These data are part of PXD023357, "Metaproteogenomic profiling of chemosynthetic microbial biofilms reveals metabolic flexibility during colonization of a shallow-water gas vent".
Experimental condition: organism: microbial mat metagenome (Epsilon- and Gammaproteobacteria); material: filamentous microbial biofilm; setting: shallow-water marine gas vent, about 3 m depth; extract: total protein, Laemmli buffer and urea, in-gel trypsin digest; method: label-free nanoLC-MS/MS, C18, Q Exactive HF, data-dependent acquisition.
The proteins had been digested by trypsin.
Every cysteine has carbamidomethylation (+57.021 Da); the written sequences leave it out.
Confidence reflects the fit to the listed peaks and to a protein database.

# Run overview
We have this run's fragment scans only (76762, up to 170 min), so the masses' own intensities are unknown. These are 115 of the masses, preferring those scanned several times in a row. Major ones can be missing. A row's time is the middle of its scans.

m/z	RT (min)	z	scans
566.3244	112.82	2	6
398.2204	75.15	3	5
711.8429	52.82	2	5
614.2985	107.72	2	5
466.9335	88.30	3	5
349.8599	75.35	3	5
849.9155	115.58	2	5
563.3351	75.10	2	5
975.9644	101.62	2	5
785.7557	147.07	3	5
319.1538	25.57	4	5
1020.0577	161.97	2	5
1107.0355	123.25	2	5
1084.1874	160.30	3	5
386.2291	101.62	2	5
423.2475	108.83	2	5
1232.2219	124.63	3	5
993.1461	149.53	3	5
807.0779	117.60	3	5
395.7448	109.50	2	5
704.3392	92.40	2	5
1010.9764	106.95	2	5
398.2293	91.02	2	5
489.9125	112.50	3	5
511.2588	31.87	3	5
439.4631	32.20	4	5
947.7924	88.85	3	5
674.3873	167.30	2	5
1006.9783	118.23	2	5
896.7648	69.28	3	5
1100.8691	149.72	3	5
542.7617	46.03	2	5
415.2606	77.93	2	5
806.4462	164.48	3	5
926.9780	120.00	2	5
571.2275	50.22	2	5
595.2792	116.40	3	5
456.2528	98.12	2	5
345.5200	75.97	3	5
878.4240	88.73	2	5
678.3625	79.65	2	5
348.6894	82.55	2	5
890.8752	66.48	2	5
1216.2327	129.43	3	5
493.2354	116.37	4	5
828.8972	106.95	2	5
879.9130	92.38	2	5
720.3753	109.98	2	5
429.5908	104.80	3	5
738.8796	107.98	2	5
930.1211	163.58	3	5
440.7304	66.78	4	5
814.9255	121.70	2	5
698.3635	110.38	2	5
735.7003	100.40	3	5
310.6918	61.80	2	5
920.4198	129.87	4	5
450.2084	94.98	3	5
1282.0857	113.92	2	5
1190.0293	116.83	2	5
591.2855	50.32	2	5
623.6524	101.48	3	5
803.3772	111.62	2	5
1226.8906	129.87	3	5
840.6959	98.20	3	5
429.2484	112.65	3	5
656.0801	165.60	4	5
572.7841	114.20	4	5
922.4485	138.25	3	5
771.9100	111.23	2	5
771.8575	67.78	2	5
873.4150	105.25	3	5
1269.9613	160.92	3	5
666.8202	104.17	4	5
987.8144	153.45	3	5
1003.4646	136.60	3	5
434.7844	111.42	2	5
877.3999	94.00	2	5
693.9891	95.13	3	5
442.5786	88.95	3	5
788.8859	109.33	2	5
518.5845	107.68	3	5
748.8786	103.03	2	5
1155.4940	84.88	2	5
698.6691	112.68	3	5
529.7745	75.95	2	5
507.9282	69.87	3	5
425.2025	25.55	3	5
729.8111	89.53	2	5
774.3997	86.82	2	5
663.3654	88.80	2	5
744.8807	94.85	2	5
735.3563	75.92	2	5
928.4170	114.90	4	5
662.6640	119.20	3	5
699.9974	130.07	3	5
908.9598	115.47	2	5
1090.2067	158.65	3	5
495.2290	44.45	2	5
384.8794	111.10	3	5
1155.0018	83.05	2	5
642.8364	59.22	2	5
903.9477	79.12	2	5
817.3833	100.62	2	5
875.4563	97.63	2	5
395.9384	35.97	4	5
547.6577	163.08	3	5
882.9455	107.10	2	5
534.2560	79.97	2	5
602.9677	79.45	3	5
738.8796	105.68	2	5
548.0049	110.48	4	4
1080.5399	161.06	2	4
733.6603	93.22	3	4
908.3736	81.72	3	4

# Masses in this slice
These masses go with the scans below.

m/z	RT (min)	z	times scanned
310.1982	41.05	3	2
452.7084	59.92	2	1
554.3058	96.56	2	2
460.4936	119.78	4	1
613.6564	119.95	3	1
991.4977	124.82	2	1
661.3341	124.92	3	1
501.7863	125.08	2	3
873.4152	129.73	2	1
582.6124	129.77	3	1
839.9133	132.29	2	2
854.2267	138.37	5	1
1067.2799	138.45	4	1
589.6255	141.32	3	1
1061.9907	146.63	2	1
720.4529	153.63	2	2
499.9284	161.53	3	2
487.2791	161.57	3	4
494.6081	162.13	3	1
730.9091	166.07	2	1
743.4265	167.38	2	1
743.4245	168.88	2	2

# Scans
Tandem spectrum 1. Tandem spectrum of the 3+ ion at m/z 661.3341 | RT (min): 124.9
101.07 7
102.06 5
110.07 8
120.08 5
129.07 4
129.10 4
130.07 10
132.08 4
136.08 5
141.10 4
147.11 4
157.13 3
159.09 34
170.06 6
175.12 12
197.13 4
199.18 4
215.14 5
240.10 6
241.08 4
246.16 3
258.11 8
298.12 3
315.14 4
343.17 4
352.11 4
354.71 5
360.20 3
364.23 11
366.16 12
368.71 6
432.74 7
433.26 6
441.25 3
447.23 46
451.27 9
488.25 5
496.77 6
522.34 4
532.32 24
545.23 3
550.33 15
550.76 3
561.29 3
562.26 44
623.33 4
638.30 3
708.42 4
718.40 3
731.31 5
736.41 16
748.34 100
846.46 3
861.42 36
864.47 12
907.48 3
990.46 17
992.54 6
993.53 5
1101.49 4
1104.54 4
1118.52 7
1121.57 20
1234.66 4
Peak labels: 748.34 is y6, 447.23 is y4, 562.26 is y5, 861.42 is y7, 159.09 is imm W, 532.32 is b5-H2O, 1121.57 is b9, 990.46 is y8, 736.41 is b6, 550.33 is b5, 366.16 is y6-NH3²⁺, 864.47 is b7, 175.12 is y1, 364.23 is b3, 451.27 is b4, 258.11 is internal QE, 110.07 is imm H, 101.07 is imm Q, 1118.52 is y9, 432.74 is b7²⁺, 992.54 is b8, 433.26 is b4-H2O, 496.77 is b8²⁺, 368.71 is b6²⁺, 240.10 is internal QE-H2O, 102.06 is imm E, 731.31 is y6-NH3, 488.25 is b8-NH3²⁺, 199.18 is a2, 1104.54 is b9-NH3, 315.14 is internal WQ, 1234.66 is b10, 343.17 is y3-NH3, 1101.49 is y9-NH3, 708.42 is a6, 522.34 is a5, 360.20 is y3, 561.29 is b9²⁺, 718.40 is b6-H2O, 545.23 is y5-NH3, 846.46 is b7-H2O, 246.16 is y2, 550.76 is y9-H2O²⁺
Proposed peptides:
- LIHSVWQQEIWDSNAR, probability 0.99

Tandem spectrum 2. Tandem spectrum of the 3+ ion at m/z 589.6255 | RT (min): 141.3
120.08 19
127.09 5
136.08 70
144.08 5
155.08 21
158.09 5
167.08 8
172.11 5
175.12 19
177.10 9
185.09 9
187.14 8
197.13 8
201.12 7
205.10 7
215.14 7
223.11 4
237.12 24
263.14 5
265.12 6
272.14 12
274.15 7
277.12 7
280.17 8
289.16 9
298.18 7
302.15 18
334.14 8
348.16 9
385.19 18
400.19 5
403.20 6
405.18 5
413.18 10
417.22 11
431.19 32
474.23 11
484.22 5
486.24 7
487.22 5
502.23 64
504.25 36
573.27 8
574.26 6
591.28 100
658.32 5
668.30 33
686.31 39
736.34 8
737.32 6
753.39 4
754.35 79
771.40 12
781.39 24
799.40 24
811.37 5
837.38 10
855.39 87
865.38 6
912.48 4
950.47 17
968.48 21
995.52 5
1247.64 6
Peak labels: 591.28 is y5, 855.39 is y7, 754.35 is y6, 136.08 is imm Y, 502.23 is b5, 686.31 is b7, 504.25 is y4, 668.30 is b7-H2O, 431.19 is b4, 237.12 is internal TY-CO, 781.39 is b8-H2O, 799.40 is b8, 155.08 is b2, 968.48 is y8, 120.08 is imm F, 175.12 is y1, 302.15 is b3, 950.47 is y8-H2O, 771.40 is a8, 272.14 is y2-NH3, 474.23 is a5, 417.22 is y3, 837.38 is y7-H2O, 413.18 is b4-H2O, 289.16 is y2, 177.10 is internal GF-CO, 348.16 is internal FEA, 185.09 is internal PS, 197.13 is internal LT-H2O, 573.27 is y5-H2O, 187.14 is internal LT-CO, 280.17 is internal PSI-H2O, 167.08 is internal PS-H2O, 736.34 is y6-H2O, 334.14 is internal GFE, 205.10 is internal GF, 215.14 is internal LT, 201.12 is internal SI, 298.18 is internal PSI, 274.15 is a3, 486.24 is y4-H2O, 277.12 is internal FE, 737.32 is y6-NH3, 574.26 is y5-NH3, 403.20 is a4, 265.12 is internal TY, 1247.64 is y11-H2O, 484.22 is b5-H2O, 995.52 is b10-H2O, 487.22 is y4-NH3, 400.19 is y3-NH3, 127.09 is a2, 405.18 is internal GFEA, 658.32 is a7, 158.09 is y1-NH3, 912.48 is b9
Proposed peptides:
- PGFEAPSILTYSSQNR, probability 0.90

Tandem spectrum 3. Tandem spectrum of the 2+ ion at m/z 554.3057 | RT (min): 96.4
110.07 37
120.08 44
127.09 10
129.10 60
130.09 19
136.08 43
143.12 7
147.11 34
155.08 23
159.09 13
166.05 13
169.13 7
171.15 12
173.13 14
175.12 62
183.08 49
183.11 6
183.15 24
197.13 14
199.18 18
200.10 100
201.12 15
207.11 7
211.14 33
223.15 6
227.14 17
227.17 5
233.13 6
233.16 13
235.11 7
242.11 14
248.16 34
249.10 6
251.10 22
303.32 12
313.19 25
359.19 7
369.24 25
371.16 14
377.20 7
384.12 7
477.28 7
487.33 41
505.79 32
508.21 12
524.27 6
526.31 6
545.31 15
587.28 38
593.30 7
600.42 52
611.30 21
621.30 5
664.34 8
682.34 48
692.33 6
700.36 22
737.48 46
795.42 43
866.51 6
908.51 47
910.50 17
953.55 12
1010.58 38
Peak labels: 200.10 is b2, 129.10 is y1-H2O, 183.08 is b2-NH3, 682.34 is y6, 908.51 is y8, 120.08 is imm F, 795.42 is y7, 248.16 is y2, 147.11 is y1, 313.19 is b3, 611.30 is y5, 130.09 is y1-NH3, 664.34 is y6-H2O, 359.19 is y3-H2O, 377.20 is y3, 524.27 is y4
Proposed peptides:
- AQLIASFETK, probability 0.99

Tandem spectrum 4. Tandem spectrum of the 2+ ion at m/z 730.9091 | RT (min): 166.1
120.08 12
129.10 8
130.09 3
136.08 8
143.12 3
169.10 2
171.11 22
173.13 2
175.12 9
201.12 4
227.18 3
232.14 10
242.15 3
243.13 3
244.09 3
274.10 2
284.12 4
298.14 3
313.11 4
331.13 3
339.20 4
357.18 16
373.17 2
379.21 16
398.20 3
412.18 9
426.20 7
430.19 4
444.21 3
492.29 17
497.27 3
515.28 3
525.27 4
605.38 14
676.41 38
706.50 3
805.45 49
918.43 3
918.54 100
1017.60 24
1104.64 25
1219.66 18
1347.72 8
Peak labels: 918.54 is y8, 805.45 is y7, 676.41 is y6, 1104.64 is y10, 1017.60 is y9, 171.11 is b2, 1219.66 is y11, 492.29 is y4, 379.21 is y3, 357.18 is b4, 605.38 is y5, 120.08 is imm F, 232.14 is y2, 175.12 is y1, 1347.72 is y13, 426.20 is b5-H2O, 525.27 is b6-H2O, 244.09 is internal GAN(deam), 242.15 is b3, 331.13 is internal GAN(deam)S, 243.13 is internal LE, 227.18 is internal LL, 143.12 is a2, 444.21 is b5, 373.17 is internal AN(deam)SV, 274.10 is internal AN(deam)S
Proposed peptides:
- LGAN(deam)SVLEALLFGR, probability 0.99

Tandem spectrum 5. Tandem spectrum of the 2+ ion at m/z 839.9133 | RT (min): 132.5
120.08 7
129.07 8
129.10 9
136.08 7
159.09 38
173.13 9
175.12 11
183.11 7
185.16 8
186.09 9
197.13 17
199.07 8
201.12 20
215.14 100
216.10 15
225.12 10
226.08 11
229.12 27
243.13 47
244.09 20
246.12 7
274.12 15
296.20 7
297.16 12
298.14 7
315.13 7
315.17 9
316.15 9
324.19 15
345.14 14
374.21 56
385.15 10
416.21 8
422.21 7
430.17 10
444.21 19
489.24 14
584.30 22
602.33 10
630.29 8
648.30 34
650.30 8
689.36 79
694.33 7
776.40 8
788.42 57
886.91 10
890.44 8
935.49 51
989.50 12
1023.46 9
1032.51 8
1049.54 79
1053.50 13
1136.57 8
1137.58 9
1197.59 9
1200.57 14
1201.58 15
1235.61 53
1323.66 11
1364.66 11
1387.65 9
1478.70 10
Peak labels: 689.36 is y7, 1049.54 is y10, 788.42 is y8, 374.21 is y4, 1235.61 is y11, 935.49 is y9, 159.09 is imm W, 229.12 is internal LD, 201.12 is b2, 244.09 is internal NE, 444.21 is b4, 216.10 is internal TN, 345.14 is internal TNE, 489.24 is y5, 297.16 is b3-H2O, 226.08 is internal NE-H2O, 1364.66 is y12, 175.12 is y1, 1478.70 is y13, 602.33 is y6, 430.17 is internal NEW, 316.15 is internal SLD, 173.13 is a2, 315.17 is b3, 416.21 is a4, 630.29 is b5, 1032.51 is y10-NH3, 129.07 is internal GA, 315.13 is internal DGAA, 298.14 is b3-NH3, 183.11 is b2-H2O, 120.08 is imm F
Proposed peptides:
- VTNEWNFVSLDGAAR, probability 0.99

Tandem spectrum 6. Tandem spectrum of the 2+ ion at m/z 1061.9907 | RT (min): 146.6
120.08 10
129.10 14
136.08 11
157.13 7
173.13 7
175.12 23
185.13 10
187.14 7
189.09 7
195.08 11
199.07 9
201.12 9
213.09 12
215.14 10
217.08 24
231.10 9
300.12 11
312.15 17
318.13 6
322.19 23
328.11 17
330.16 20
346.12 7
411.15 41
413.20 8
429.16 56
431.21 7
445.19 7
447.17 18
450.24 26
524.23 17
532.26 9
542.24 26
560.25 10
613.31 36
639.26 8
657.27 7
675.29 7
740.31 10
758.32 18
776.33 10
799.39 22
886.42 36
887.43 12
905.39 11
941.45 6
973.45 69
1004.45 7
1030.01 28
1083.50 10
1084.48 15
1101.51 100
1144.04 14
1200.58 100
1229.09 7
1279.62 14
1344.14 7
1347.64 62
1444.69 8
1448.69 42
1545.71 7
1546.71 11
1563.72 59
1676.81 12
Peak labels: 1200.58 is y9, 1101.51 is y8, 973.45 is y7, 1347.64 is y10, 1563.72 is y12, 429.16 is b4-H2O, 1448.69 is y11, 886.42 is y6, 613.31 is y4, 542.24 is b5-H2O, 450.24 is y3, 217.08 is internal TD, 322.19 is y2, 175.12 is y1, 799.39 is y5, 330.16 is internal DTL, 447.17 is b4, 758.32 is b7-H2O, 328.11 is b3-H2O, 312.15 is internal DTL-H2O, 1084.48 is y8-NH3, 213.09 is b2-H2O, 1676.81 is y13, 905.39 is b8-H2O, 136.08 is imm Y, 1546.71 is y12-H2O isotope, 215.14 is internal TL, 560.25 is b5, 776.33 is b7, 120.08 is imm F, 1083.50 is y8-H2O, 199.07 is internal TD-H2O, 231.10 is b2, 532.26 is a5, 346.12 is b3, 187.14 is internal TL-CO, 445.19 is internal DTLD, 657.27 is b6-H2O, 675.29 is b6, 189.09 is internal TD-CO, 1545.71 is y12-H2O, 1004.45 is b9-H2O, 431.21 is internal TDTL, 318.13 is a3
Proposed peptides:
- ETDTLDTFVQSSWYQFR, probability 0.99

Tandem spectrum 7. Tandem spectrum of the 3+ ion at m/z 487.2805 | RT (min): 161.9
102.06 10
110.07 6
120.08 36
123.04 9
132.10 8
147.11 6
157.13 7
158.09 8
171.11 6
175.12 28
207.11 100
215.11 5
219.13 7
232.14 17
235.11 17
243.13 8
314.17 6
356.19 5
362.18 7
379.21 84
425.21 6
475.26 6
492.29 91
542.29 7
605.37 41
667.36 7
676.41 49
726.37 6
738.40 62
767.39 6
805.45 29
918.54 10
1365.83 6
Relative to scan 4, this peptide measures about 0.98 Da lighter. Recurring here: scan 4's y1, y2, y3, y4, y5, y6, y7 and y8. Shifted by that mass: scan 4's b4 to 356.19.
Peak labels: 492.29 is y4, 379.21 is y3, 676.41 is y6, 605.37 is y5, 120.08 is imm F, 805.45 is y7, 175.12 is y1, 232.14 is y2, 102.06 is imm E, 918.54 is y8, 243.13 is internal LE, 158.09 is y1-NH3, 362.18 is y3-NH3, 542.29 is b6, 171.11 is b2, 767.39 is b8-NH3, 425.21 is b5-H2O, 475.26 is y4-NH3, 314.17 is internal LEA, 215.11 is y2-NH3, 356.19 is b4
Proposed peptides:
- LGANSVLEALLFGR, probability 0.99

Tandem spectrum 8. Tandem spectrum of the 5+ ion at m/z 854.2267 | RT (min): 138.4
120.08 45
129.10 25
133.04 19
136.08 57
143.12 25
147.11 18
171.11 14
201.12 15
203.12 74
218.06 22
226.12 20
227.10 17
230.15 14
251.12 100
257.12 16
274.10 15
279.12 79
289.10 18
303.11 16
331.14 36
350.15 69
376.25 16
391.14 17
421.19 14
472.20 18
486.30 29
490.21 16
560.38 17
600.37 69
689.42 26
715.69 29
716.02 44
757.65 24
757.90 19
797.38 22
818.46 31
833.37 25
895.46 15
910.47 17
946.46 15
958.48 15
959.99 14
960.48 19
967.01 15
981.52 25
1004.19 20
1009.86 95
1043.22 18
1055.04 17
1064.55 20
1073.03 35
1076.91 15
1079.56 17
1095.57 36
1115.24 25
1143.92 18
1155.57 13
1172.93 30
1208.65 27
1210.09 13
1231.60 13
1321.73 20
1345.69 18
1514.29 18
Peak labels: 251.12 is a2, 1009.86 is y26³⁺, 279.12 is b2, 350.15 is b3, 136.08 is imm Y, 120.08 is imm F, 1095.57 is y9, 331.14 is internal CGL, 818.46 is y7, 1208.65 is y10, 689.42 is y6, 129.10 is y1-H2O, 981.52 is y8, 143.12 is internal GL-CO, 218.06 is internal CG, 1321.73 is y11, 226.12 is internal PQ, 133.04 is imm C(cam), 147.11 is y1, 1514.29 is y26²⁺, 289.10 is internal ACG, 560.38 is y5, 1055.04 is y18²⁺, 376.25 is y3, 303.11 is internal AAC, 201.12 is internal LS, 171.11 is internal GL, 421.19 is b4, 230.15 is internal TK
Proposed peptides:
- FMAACGLSSDVVPQLHQTTIFSSH(ox)EALLLNYEEALTKK at M+2, probability 0.70
- FMAACGLSSDVVP(ox)QLHQTTIFSSHEALLLNYEEALTKK at M+2, probability 0.10
- FMAACGLSSDVVPQLH(ox)QTTIFSSHEALLLNYEEALTKK at M+2, probability 0.05
Localization is not certain.

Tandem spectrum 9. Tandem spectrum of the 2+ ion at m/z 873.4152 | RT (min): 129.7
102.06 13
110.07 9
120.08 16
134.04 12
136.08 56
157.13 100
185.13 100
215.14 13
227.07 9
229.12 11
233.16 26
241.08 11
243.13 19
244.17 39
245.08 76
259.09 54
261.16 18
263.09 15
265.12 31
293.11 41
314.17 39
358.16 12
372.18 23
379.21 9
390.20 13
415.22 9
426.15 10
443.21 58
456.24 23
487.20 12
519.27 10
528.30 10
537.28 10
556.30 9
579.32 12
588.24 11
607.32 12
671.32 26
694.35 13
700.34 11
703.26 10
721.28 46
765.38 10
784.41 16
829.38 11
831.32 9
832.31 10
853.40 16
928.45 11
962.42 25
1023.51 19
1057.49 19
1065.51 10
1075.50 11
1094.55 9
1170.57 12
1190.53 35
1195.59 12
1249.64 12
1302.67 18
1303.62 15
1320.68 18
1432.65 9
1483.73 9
Peak labels: 185.13 is b2, 157.13 is a2, 245.08 is y2-H2O, 443.21 is b4, 136.08 is imm Y, 259.09 is internal EE, 721.28 is y6, 293.11 is internal YE, 314.17 is b3, 1190.53 is y10, 265.12 is internal YE-CO, 671.32 is b6, 962.42 is y8, 372.18 is internal LEE, 1057.49 is y9-H2O, 243.13 is internal LE, 1302.67 is b12-H2O, 1320.68 is b12, 784.41 is b7, 1303.62 is y11, 263.09 is y2, 102.06 is imm E, 215.14 is internal LE-CO, 134.04 is y1, 487.20 is internal EEID, 1249.64 is b11, 358.16 is internal EID, 1075.50 is y9, 829.38 is y14-NH3²⁺, 241.08 is internal EE-H2O, 229.12 is internal ID, 426.15 is y3, 528.30 is a5, 703.26 is y6-H2O, 832.31 is y7-NH3, 1432.65 is y12, 379.21 is internal LQH, 1483.73 is b13, 110.07 is imm H, 556.30 is b5, 831.32 is y7-H2O, 415.22 is a4
Proposed peptides:
- ALEEIDILQHSAYED, probability 0.99

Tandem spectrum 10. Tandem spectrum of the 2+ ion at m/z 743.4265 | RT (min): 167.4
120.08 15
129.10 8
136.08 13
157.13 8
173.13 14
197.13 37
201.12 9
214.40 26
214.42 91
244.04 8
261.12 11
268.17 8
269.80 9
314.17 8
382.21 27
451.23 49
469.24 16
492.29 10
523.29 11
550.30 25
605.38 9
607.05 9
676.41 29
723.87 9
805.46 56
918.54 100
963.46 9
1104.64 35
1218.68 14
Against scan 7, this peptide measures about 26.02 Da heavier. The peaks in common include scan 7's y4, y5, y6, y7 and y8. Shifted by that mass: that scan's b2 to 197.13, b4 to 382.21.
Peak labels: 918.54 is y8, 805.46 is y7, 451.23 is b5-H2O, 197.13 is b2, 1104.64 is y10, 676.41 is y6, 382.21 is b4, 550.30 is b6-H2O, 469.24 is b5, 120.08 is imm F, 1218.68 is y11, 492.29 is y4, 605.38 is y5, 268.17 is b3, 314.17 is internal LEA
Proposed peptides:
- (+26)-LGANSVLEALLFGR, probability 0.90

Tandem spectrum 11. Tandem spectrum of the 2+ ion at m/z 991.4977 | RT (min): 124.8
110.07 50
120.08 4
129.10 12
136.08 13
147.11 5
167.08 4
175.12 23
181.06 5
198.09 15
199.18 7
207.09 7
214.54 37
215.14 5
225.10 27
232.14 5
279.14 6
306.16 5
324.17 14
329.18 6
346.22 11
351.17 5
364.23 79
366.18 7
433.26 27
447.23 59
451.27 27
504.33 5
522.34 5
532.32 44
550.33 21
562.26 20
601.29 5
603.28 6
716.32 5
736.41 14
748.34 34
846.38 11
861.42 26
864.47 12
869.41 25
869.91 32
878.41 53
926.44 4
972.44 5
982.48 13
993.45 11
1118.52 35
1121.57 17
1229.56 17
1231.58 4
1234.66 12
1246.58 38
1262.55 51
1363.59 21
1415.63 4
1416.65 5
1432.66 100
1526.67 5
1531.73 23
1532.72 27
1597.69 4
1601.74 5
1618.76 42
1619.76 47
Same neutral mass as scan 1, at another charge and at about the same time. Recurring here: scan 1's b9, b10, y1, y4, y5, y6, y7 and y9.
Peak labels: 1432.66 is y11, 364.23 is b3, 447.23 is y4, 878.41 is y14²⁺, 110.07 is imm H, 1619.76 is y13 isotope, 532.32 is b5-H2O, 1618.76 is y13, 1246.58 is y10, 1118.52 is y9, 748.34 is y6, 869.91 is y14-H2O²⁺ isotope, 451.27 is b4, 225.10 is internal HS, 433.26 is b4-H2O, 1532.72 is y12 isotope, 861.42 is y7, 869.41 is y14-H2O²⁺, 1531.73 is y12, 175.12 is y1, 550.33 is b5, 562.26 is y5, 1229.56 is y10-NH3, 1121.57 is b9, 736.41 is b6, 324.17 is internal HSV, 982.48 is p-H2O²⁺, 1234.66 is b10, 864.47 is b7, 346.22 is b3-H2O, 199.18 is a2, 207.09 is internal HS-H2O, 522.34 is a5, 972.44 is y8-H2O, 306.16 is internal HSV-H2O, 1601.74 is y13-NH3, 1416.65 is y11-NH3 isotope, 926.44 is y15-NH3²⁺, 1415.63 is y11-NH3
Proposed peptides:
- LIHSVWQQEIWDSNAR, probability 0.99

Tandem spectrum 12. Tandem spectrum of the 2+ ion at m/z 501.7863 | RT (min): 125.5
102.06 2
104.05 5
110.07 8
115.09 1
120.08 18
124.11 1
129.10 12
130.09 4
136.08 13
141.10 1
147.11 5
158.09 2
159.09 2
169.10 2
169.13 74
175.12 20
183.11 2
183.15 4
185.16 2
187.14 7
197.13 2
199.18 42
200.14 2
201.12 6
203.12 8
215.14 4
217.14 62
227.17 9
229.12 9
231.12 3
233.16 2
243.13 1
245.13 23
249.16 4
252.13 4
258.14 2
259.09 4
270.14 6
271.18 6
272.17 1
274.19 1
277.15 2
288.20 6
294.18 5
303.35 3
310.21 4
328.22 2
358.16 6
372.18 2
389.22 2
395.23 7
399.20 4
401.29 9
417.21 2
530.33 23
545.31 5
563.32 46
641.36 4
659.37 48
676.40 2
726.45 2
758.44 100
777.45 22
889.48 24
Peak labels: 758.44 is y6, 217.14 is a2, 659.37 is y5, 199.18 is internal IL-CO, 889.48 is y7, 245.13 is b2, 530.33 is y4, 175.12 is y1, 227.17 is internal IL, 401.29 is y3, 229.12 is internal VE, 203.12 is internal MV-CO, 201.12 is internal VE-CO, 358.16 is internal VEE, 288.20 is y2, 271.18 is y2-NH3, 104.05 is imm M, 641.36 is y5-H2O, 259.09 is internal EE, 215.14 is internal EI-CO, 231.12 is internal MV, 158.09 is y1-NH3, 372.18 is internal EEI, 102.06 is imm E, 243.13 is internal EI
Proposed peptides:
- LMVEEILR, probability 0.99

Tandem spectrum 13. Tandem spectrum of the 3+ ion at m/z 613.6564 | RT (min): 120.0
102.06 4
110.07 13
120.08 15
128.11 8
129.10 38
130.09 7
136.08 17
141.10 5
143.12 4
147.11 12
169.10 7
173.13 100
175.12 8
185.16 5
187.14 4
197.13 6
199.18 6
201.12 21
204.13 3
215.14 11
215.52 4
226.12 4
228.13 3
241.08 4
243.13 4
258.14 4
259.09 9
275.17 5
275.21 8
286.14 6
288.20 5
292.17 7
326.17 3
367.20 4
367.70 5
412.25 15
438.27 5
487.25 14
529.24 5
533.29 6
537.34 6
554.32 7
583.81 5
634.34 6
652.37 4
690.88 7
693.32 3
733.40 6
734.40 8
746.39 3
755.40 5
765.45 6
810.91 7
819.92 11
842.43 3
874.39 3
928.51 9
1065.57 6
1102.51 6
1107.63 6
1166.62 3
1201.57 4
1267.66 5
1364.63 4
Peak labels: 173.13 is a2, 129.10 is y1-H2O, 201.12 is b2, 136.08 is imm Y, 110.07 is imm H, 147.11 is y1, 819.92 is y13²⁺, 215.14 is internal IT, 928.51 is y7, 259.09 is internal EE, 275.21 is y2, 292.17 is internal YK, 130.09 is y1-NH3, 810.91 is y13-H2O²⁺, 690.88 is y11²⁺, 533.29 is y8²⁺, 1065.57 is y8, 537.34 is y4, 634.34 is y10²⁺, 197.13 is internal IT-H2O, 765.45 is y6, 438.27 is y3, 755.40 is y12²⁺, 1267.66 is y10, 583.81 is y9²⁺, 241.08 is internal EE-H2O, 102.06 is imm E, 652.37 is y5, 243.13 is internal LE, 187.14 is internal IT-CO, 746.39 is y12-H2O²⁺, 1166.62 is y9
Proposed peptides:
- SLEEITTHYIDVYKK, probability 0.99

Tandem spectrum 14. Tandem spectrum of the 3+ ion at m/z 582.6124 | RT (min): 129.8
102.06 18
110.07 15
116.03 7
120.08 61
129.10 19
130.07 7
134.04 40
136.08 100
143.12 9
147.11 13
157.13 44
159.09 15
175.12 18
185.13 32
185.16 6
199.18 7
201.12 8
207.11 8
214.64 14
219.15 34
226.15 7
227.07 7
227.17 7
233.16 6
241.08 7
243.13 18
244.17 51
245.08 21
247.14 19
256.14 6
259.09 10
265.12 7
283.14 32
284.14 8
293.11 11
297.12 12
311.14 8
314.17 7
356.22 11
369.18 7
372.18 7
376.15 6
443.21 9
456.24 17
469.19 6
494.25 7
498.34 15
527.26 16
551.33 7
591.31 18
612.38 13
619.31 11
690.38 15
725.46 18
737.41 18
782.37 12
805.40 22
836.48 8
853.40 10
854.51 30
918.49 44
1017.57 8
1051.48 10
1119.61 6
Same neutral mass as scan 9, at another charge and at about the same time. Shared peaks include scan 9's b2, b3, b4 and y1.
Peak labels: 136.08 is imm Y, 157.13 is a2, 134.04 is y1, 185.13 is b2, 245.08 is y2-H2O, 102.06 is imm E, 110.07 is imm H, 443.21 is b4, 116.03 is y1-H2O, 314.17 is b3, 372.18 is internal LEE
Proposed peptides:
- ALEEIDILQHSAYED, probability 0.90

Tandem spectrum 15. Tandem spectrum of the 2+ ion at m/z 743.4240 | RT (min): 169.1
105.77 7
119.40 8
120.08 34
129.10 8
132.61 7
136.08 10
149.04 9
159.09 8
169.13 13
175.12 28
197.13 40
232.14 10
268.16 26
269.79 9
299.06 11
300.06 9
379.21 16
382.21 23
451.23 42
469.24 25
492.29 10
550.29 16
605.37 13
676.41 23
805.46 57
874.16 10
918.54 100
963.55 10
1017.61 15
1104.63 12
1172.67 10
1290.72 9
Same precursor as scan 10, but 2 min later. Shared peaks include scan 10's b4, b5, y4, y5, y6, y7, y8 and y10.
Peak labels: 918.54 is y8, 805.46 is y7, 451.23 is b5-H2O, 197.13 is b2, 120.08 is imm F, 175.12 is y1, 268.16 is b3, 469.24 is b5, 382.21 is b4, 676.41 is y6, 379.21 is y3, 550.29 is b6-H2O, 1017.61 is y9, 169.13 is a2, 605.37 is y5, 1104.63 is y10, 492.29 is y4, 232.14 is y2
Proposed peptides:
- (+26)-LGANSVLEALLFGR, probability 0.90

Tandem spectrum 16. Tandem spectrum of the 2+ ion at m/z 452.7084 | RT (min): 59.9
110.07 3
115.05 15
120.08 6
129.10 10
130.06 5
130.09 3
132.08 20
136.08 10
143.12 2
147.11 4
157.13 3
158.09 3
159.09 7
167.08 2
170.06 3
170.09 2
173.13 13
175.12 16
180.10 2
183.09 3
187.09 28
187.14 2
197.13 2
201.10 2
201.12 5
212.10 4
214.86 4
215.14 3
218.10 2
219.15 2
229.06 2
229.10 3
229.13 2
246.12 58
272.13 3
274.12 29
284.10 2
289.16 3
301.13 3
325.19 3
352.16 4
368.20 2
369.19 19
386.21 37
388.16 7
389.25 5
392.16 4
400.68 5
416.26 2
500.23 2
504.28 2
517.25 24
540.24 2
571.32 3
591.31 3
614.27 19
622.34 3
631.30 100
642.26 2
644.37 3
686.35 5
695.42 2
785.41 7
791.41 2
Peak labels: 631.30 is y5, 246.12 is a2, 386.21 is y3, 274.12 is b2, 517.25 is y4, 614.27 is y5-NH3, 369.19 is y3-NH3, 175.12 is y1, 159.09 is imm W, 388.16 is b3, 400.68 is y6-NH3²⁺, 212.10 is internal PN, 158.09 is y1-NH3, 272.13 is y2-NH3, 301.13 is internal WN, 289.16 is y2, 500.23 is y4-NH3, 368.20 is y3-H2O
Proposed peptides:
- SWNMPNR, probability 0.80

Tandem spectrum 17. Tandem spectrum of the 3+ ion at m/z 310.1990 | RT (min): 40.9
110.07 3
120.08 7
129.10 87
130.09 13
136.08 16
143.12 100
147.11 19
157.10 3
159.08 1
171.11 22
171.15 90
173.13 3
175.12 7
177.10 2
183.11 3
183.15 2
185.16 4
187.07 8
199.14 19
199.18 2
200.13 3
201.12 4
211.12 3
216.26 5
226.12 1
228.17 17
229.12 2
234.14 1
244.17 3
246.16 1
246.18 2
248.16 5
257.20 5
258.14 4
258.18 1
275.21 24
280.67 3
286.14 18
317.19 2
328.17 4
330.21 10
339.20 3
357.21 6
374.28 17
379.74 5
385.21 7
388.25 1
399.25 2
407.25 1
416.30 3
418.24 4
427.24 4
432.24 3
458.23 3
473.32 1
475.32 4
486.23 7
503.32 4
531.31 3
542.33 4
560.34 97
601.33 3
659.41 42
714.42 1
Peak labels: 143.12 is a2, 560.34 is y5, 171.15 is internal VV-CO, 129.10 is y1-H2O, 659.41 is y6, 275.21 is y2, 171.11 is b2, 199.14 is internal VV, 147.11 is y1, 286.14 is internal VGT(fo), 228.17 is internal VK, 374.28 is y3, 130.09 is y1-NH3, 330.21 is y6²⁺, 187.07 is internal GT(fo), 385.21 is internal VVGT(fo), 357.21 is internal T(fo)VK, 257.20 is y2-H2O, 379.74 is y7²⁺, 201.12 is internal T(fo)V-CO, 542.33 is y5-H2O, 503.32 is y4, 157.10 is internal VG, 339.20 is internal T(fo)VK-H2O, 280.67 is y5²⁺, 229.12 is internal T(fo)V, 159.08 is internal GT(fo)-CO, 258.18 is y2-NH3
Proposed peptides:
- AVVVGT(fo)VKK, probability 0.85

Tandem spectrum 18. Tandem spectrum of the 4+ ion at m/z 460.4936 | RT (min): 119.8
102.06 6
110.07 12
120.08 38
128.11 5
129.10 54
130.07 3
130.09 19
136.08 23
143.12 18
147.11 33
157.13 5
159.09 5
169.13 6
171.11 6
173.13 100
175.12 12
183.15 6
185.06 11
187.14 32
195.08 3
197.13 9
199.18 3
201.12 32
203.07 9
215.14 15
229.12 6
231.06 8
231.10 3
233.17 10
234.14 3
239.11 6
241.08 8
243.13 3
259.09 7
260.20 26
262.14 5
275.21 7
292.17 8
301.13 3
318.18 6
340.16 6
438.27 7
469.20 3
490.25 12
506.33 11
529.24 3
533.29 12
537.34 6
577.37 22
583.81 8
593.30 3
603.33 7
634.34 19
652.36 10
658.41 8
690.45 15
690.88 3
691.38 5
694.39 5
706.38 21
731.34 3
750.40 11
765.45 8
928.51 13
Same neutral mass as scan 13, at another charge and at about the same time. The peaks in common include that scan's y4, y5, y6, y7, y8²⁺, y9²⁺, y10²⁺ and y11²⁺.
Peak labels: 173.13 is a2, 129.10 is y1-H2O, 147.11 is y1, 201.12 is b2, 136.08 is imm Y, 634.34 is y10²⁺, 130.09 is y1-NH3, 928.51 is y7, 533.29 is y8²⁺, 110.07 is imm H, 652.36 is y5, 583.81 is y9²⁺, 765.45 is y6, 275.21 is y2, 438.27 is y3, 102.06 is imm E, 537.34 is y4, 340.16 is internal TTH, 691.38 is y11²⁺ isotope, 529.24 is internal HYID, 690.88 is y11²⁺
Proposed peptides:
- SLEEITTHYIDVYKK, probability 0.99

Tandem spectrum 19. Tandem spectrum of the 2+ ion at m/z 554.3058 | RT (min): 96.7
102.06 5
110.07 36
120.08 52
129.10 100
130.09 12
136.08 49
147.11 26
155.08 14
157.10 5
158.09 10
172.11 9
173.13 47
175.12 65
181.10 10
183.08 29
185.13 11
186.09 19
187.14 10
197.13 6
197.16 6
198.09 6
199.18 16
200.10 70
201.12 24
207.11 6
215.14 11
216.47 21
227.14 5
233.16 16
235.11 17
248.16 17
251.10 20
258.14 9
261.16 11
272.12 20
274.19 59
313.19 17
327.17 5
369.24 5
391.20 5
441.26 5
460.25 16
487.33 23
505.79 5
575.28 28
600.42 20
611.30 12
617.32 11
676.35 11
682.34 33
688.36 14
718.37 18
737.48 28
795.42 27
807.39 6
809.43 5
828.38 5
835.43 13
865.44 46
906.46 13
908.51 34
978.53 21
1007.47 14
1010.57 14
The same precursor as scan 3 and at about the same time. Shared peaks include that scan's b2, b3, y1, y2, y5, y6, y7 and y8.
Peak labels: 129.10 is y1-H2O, 200.10 is b2, 120.08 is imm F, 908.51 is y8, 682.34 is y6, 183.08 is b2-NH3, 795.42 is y7, 147.11 is y1, 248.16 is y2, 313.19 is b3, 611.30 is y5, 130.09 is y1-NH3, 172.11 is a2, 102.06 is imm E
Proposed peptides:
- AQLIASFETK, probability 0.99

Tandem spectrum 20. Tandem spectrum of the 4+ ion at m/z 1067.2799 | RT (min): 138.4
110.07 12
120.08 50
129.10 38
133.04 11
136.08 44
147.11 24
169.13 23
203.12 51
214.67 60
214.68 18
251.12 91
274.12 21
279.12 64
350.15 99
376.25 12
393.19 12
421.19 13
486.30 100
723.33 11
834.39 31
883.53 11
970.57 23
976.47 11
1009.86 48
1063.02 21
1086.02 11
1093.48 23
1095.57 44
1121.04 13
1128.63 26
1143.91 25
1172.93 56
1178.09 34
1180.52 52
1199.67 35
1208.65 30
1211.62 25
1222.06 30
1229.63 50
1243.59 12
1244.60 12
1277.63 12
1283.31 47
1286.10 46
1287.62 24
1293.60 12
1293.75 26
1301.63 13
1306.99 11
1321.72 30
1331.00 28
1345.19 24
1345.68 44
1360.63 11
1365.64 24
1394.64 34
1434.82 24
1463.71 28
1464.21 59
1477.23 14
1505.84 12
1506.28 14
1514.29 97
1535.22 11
Peak labels: 350.15 is b3, 1514.29 is y26²⁺, 251.12 is a2, 279.12 is b2, 1464.21 is b27-H2O²⁺ isotope, 120.08 is imm F, 1009.86 is y26³⁺, 136.08 is imm Y, 1095.57 is y9, 1345.68 is y23²⁺ isotope, 129.10 is y1-H2O, 1321.72 is y11, 1208.65 is y10, 1463.71 is b27-H2O²⁺, 1434.82 is y12, 147.11 is y1, 1345.19 is y23²⁺, 274.12 is internal MAA, 421.19 is b4, 110.07 is imm H, 393.19 is a4, 376.25 is y3, 133.04 is imm C(cam)
Proposed peptides:
- FMAACGLSSDVVPQLH(ox)QTTIFSSHEALLLNYEEALTKK at M+1, probability 0.40
- FMAACGLSSDVVPQLHQTTIFSSH(ox)EALLLNYEEALTKK at M+1, probability 0.40
- FMAACGLSSDVVP(ox)QLHQTTIFSSHEALLLNYEEALTKK at M+1, probability 0.10
Localization is not certain.

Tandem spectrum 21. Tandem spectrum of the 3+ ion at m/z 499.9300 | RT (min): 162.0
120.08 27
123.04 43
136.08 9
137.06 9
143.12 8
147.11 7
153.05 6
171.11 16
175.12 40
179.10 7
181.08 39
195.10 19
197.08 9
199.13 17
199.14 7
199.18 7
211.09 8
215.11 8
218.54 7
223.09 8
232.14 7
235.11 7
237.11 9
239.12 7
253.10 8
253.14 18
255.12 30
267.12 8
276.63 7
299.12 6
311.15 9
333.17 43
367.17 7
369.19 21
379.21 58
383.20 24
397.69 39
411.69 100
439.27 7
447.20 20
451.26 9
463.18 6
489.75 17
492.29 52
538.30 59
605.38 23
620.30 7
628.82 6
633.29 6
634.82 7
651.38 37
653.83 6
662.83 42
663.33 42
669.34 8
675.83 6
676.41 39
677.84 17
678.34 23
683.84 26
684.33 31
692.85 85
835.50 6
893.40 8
Relative to scan 7, this peptide measures about 37.95 Da heavier. Recurring here: scan 7's b2, y1, y2, y3, y4, y5 and y6.
Peak labels: 692.85 is y13²⁺, 379.21 is y3, 492.29 is y4, 175.12 is y1, 676.41 is y6, 684.33 is y13-NH3²⁺, 120.08 is imm F, 683.84 is y13-H2O²⁺, 605.38 is y5, 171.11 is b2, 143.12 is a2, 893.40 is b9, 215.11 is y2-NH3, 620.30 is y11-NH3²⁺, 232.14 is y2, 628.82 is y11²⁺
Proposed peptides:
- LGANSVLEALLFGR, carrying a calcium ion in place of two protons (+37.947 Da) at an undetermined site, probability 0.90

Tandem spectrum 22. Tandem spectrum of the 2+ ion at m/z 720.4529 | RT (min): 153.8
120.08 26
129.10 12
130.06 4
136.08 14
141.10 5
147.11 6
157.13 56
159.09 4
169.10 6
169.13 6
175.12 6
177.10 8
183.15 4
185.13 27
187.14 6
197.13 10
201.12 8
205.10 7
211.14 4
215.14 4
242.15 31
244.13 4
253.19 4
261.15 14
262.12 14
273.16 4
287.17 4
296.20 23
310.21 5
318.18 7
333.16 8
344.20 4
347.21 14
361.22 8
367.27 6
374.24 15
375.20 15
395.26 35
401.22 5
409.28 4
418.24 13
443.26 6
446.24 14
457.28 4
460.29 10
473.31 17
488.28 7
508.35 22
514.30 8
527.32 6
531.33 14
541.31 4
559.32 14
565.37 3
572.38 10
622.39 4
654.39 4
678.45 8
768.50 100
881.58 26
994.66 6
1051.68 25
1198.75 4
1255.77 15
Peak labels: 768.50 is y7, 157.13 is a2, 395.26 is internal PVVV, 242.15 is b3, 185.13 is b2, 881.58 is y8, 120.08 is imm F, 1051.68 is y10, 296.20 is internal PVV, 508.35 is internal PVVVI, 473.31 is y4, 374.24 is y3, 375.20 is internal IGFG, 1255.77 is y12, 531.33 is a6, 559.32 is b6, 261.15 is y2, 446.24 is b5, 262.12 is internal GFG, 418.24 is a5, 129.10 is y1-H2O, 572.38 is y5, 197.13 is internal PV, 177.10 is internal GF-CO, 318.18 is internal IGF, 205.10 is internal GF, 994.66 is y9, 147.11 is y1, 169.13 is internal PV-CO, 310.21 is internal IPV, 1198.75 is y11, 622.39 is internal PVVVIN, 409.28 is internal IPVV, 541.31 is b6-H2O, 183.15 is internal IP-CO, 654.39 is b7-H2O, 244.13 is y2-NH3, 211.14 is internal IP
Proposed peptides:
- AIGFGLIPVVVINK, probability 0.99

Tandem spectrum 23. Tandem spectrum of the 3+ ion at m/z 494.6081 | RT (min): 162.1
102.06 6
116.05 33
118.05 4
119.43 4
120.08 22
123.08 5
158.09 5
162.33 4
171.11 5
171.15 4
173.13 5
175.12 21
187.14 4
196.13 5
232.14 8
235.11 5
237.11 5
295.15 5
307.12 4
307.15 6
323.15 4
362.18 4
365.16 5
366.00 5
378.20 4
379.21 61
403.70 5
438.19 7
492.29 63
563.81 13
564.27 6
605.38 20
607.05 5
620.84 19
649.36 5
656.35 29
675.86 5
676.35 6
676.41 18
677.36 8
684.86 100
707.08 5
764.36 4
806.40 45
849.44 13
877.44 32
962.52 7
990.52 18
Peak labels: -
Proposed peptides: none found

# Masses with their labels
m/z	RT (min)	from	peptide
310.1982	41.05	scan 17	AVVVGT(fo)VKK
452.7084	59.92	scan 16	SWNMPNR (uncertain)
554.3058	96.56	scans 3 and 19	AQLIASFETK
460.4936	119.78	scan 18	SLEEITTHYIDVYKK
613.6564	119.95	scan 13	SLEEITTHYIDVYKK
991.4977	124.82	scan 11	LIHSVWQQEIWDSNAR
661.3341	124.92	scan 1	LIHSVWQQEIWDSNAR
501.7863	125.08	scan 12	LMVEEILR
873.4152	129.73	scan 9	ALEEIDILQHSAYED
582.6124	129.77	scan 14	ALEEIDILQHSAYED
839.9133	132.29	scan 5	VTNEWNFVSLDGAAR
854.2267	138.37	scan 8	FMAACGLSSDVVPQLHQTTIFSSH(ox)EALLLNYEEALTKK at M+2 (site uncertain)
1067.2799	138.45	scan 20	FMAACGLSSDVVPQLH(ox)QTTIFSSHEALLLNYEEALTKK at M+1 (site uncertain)
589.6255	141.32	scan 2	PGFEAPSILTYSSQNR
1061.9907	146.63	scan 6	ETDTLDTFVQSSWYQFR
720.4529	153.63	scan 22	AIGFGLIPVVVINK
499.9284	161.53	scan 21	LGANSVLEALLFGR plus a calcium ion in place of two protons (+37.947 Da), site not determined
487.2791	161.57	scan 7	LGANSVLEALLFGR
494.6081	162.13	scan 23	unknown
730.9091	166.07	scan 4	LGAN(deam)SVLEALLFGR
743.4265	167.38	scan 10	(+26)-LGANSVLEALLFGR
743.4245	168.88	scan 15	(+26)-LGANSVLEALLFGR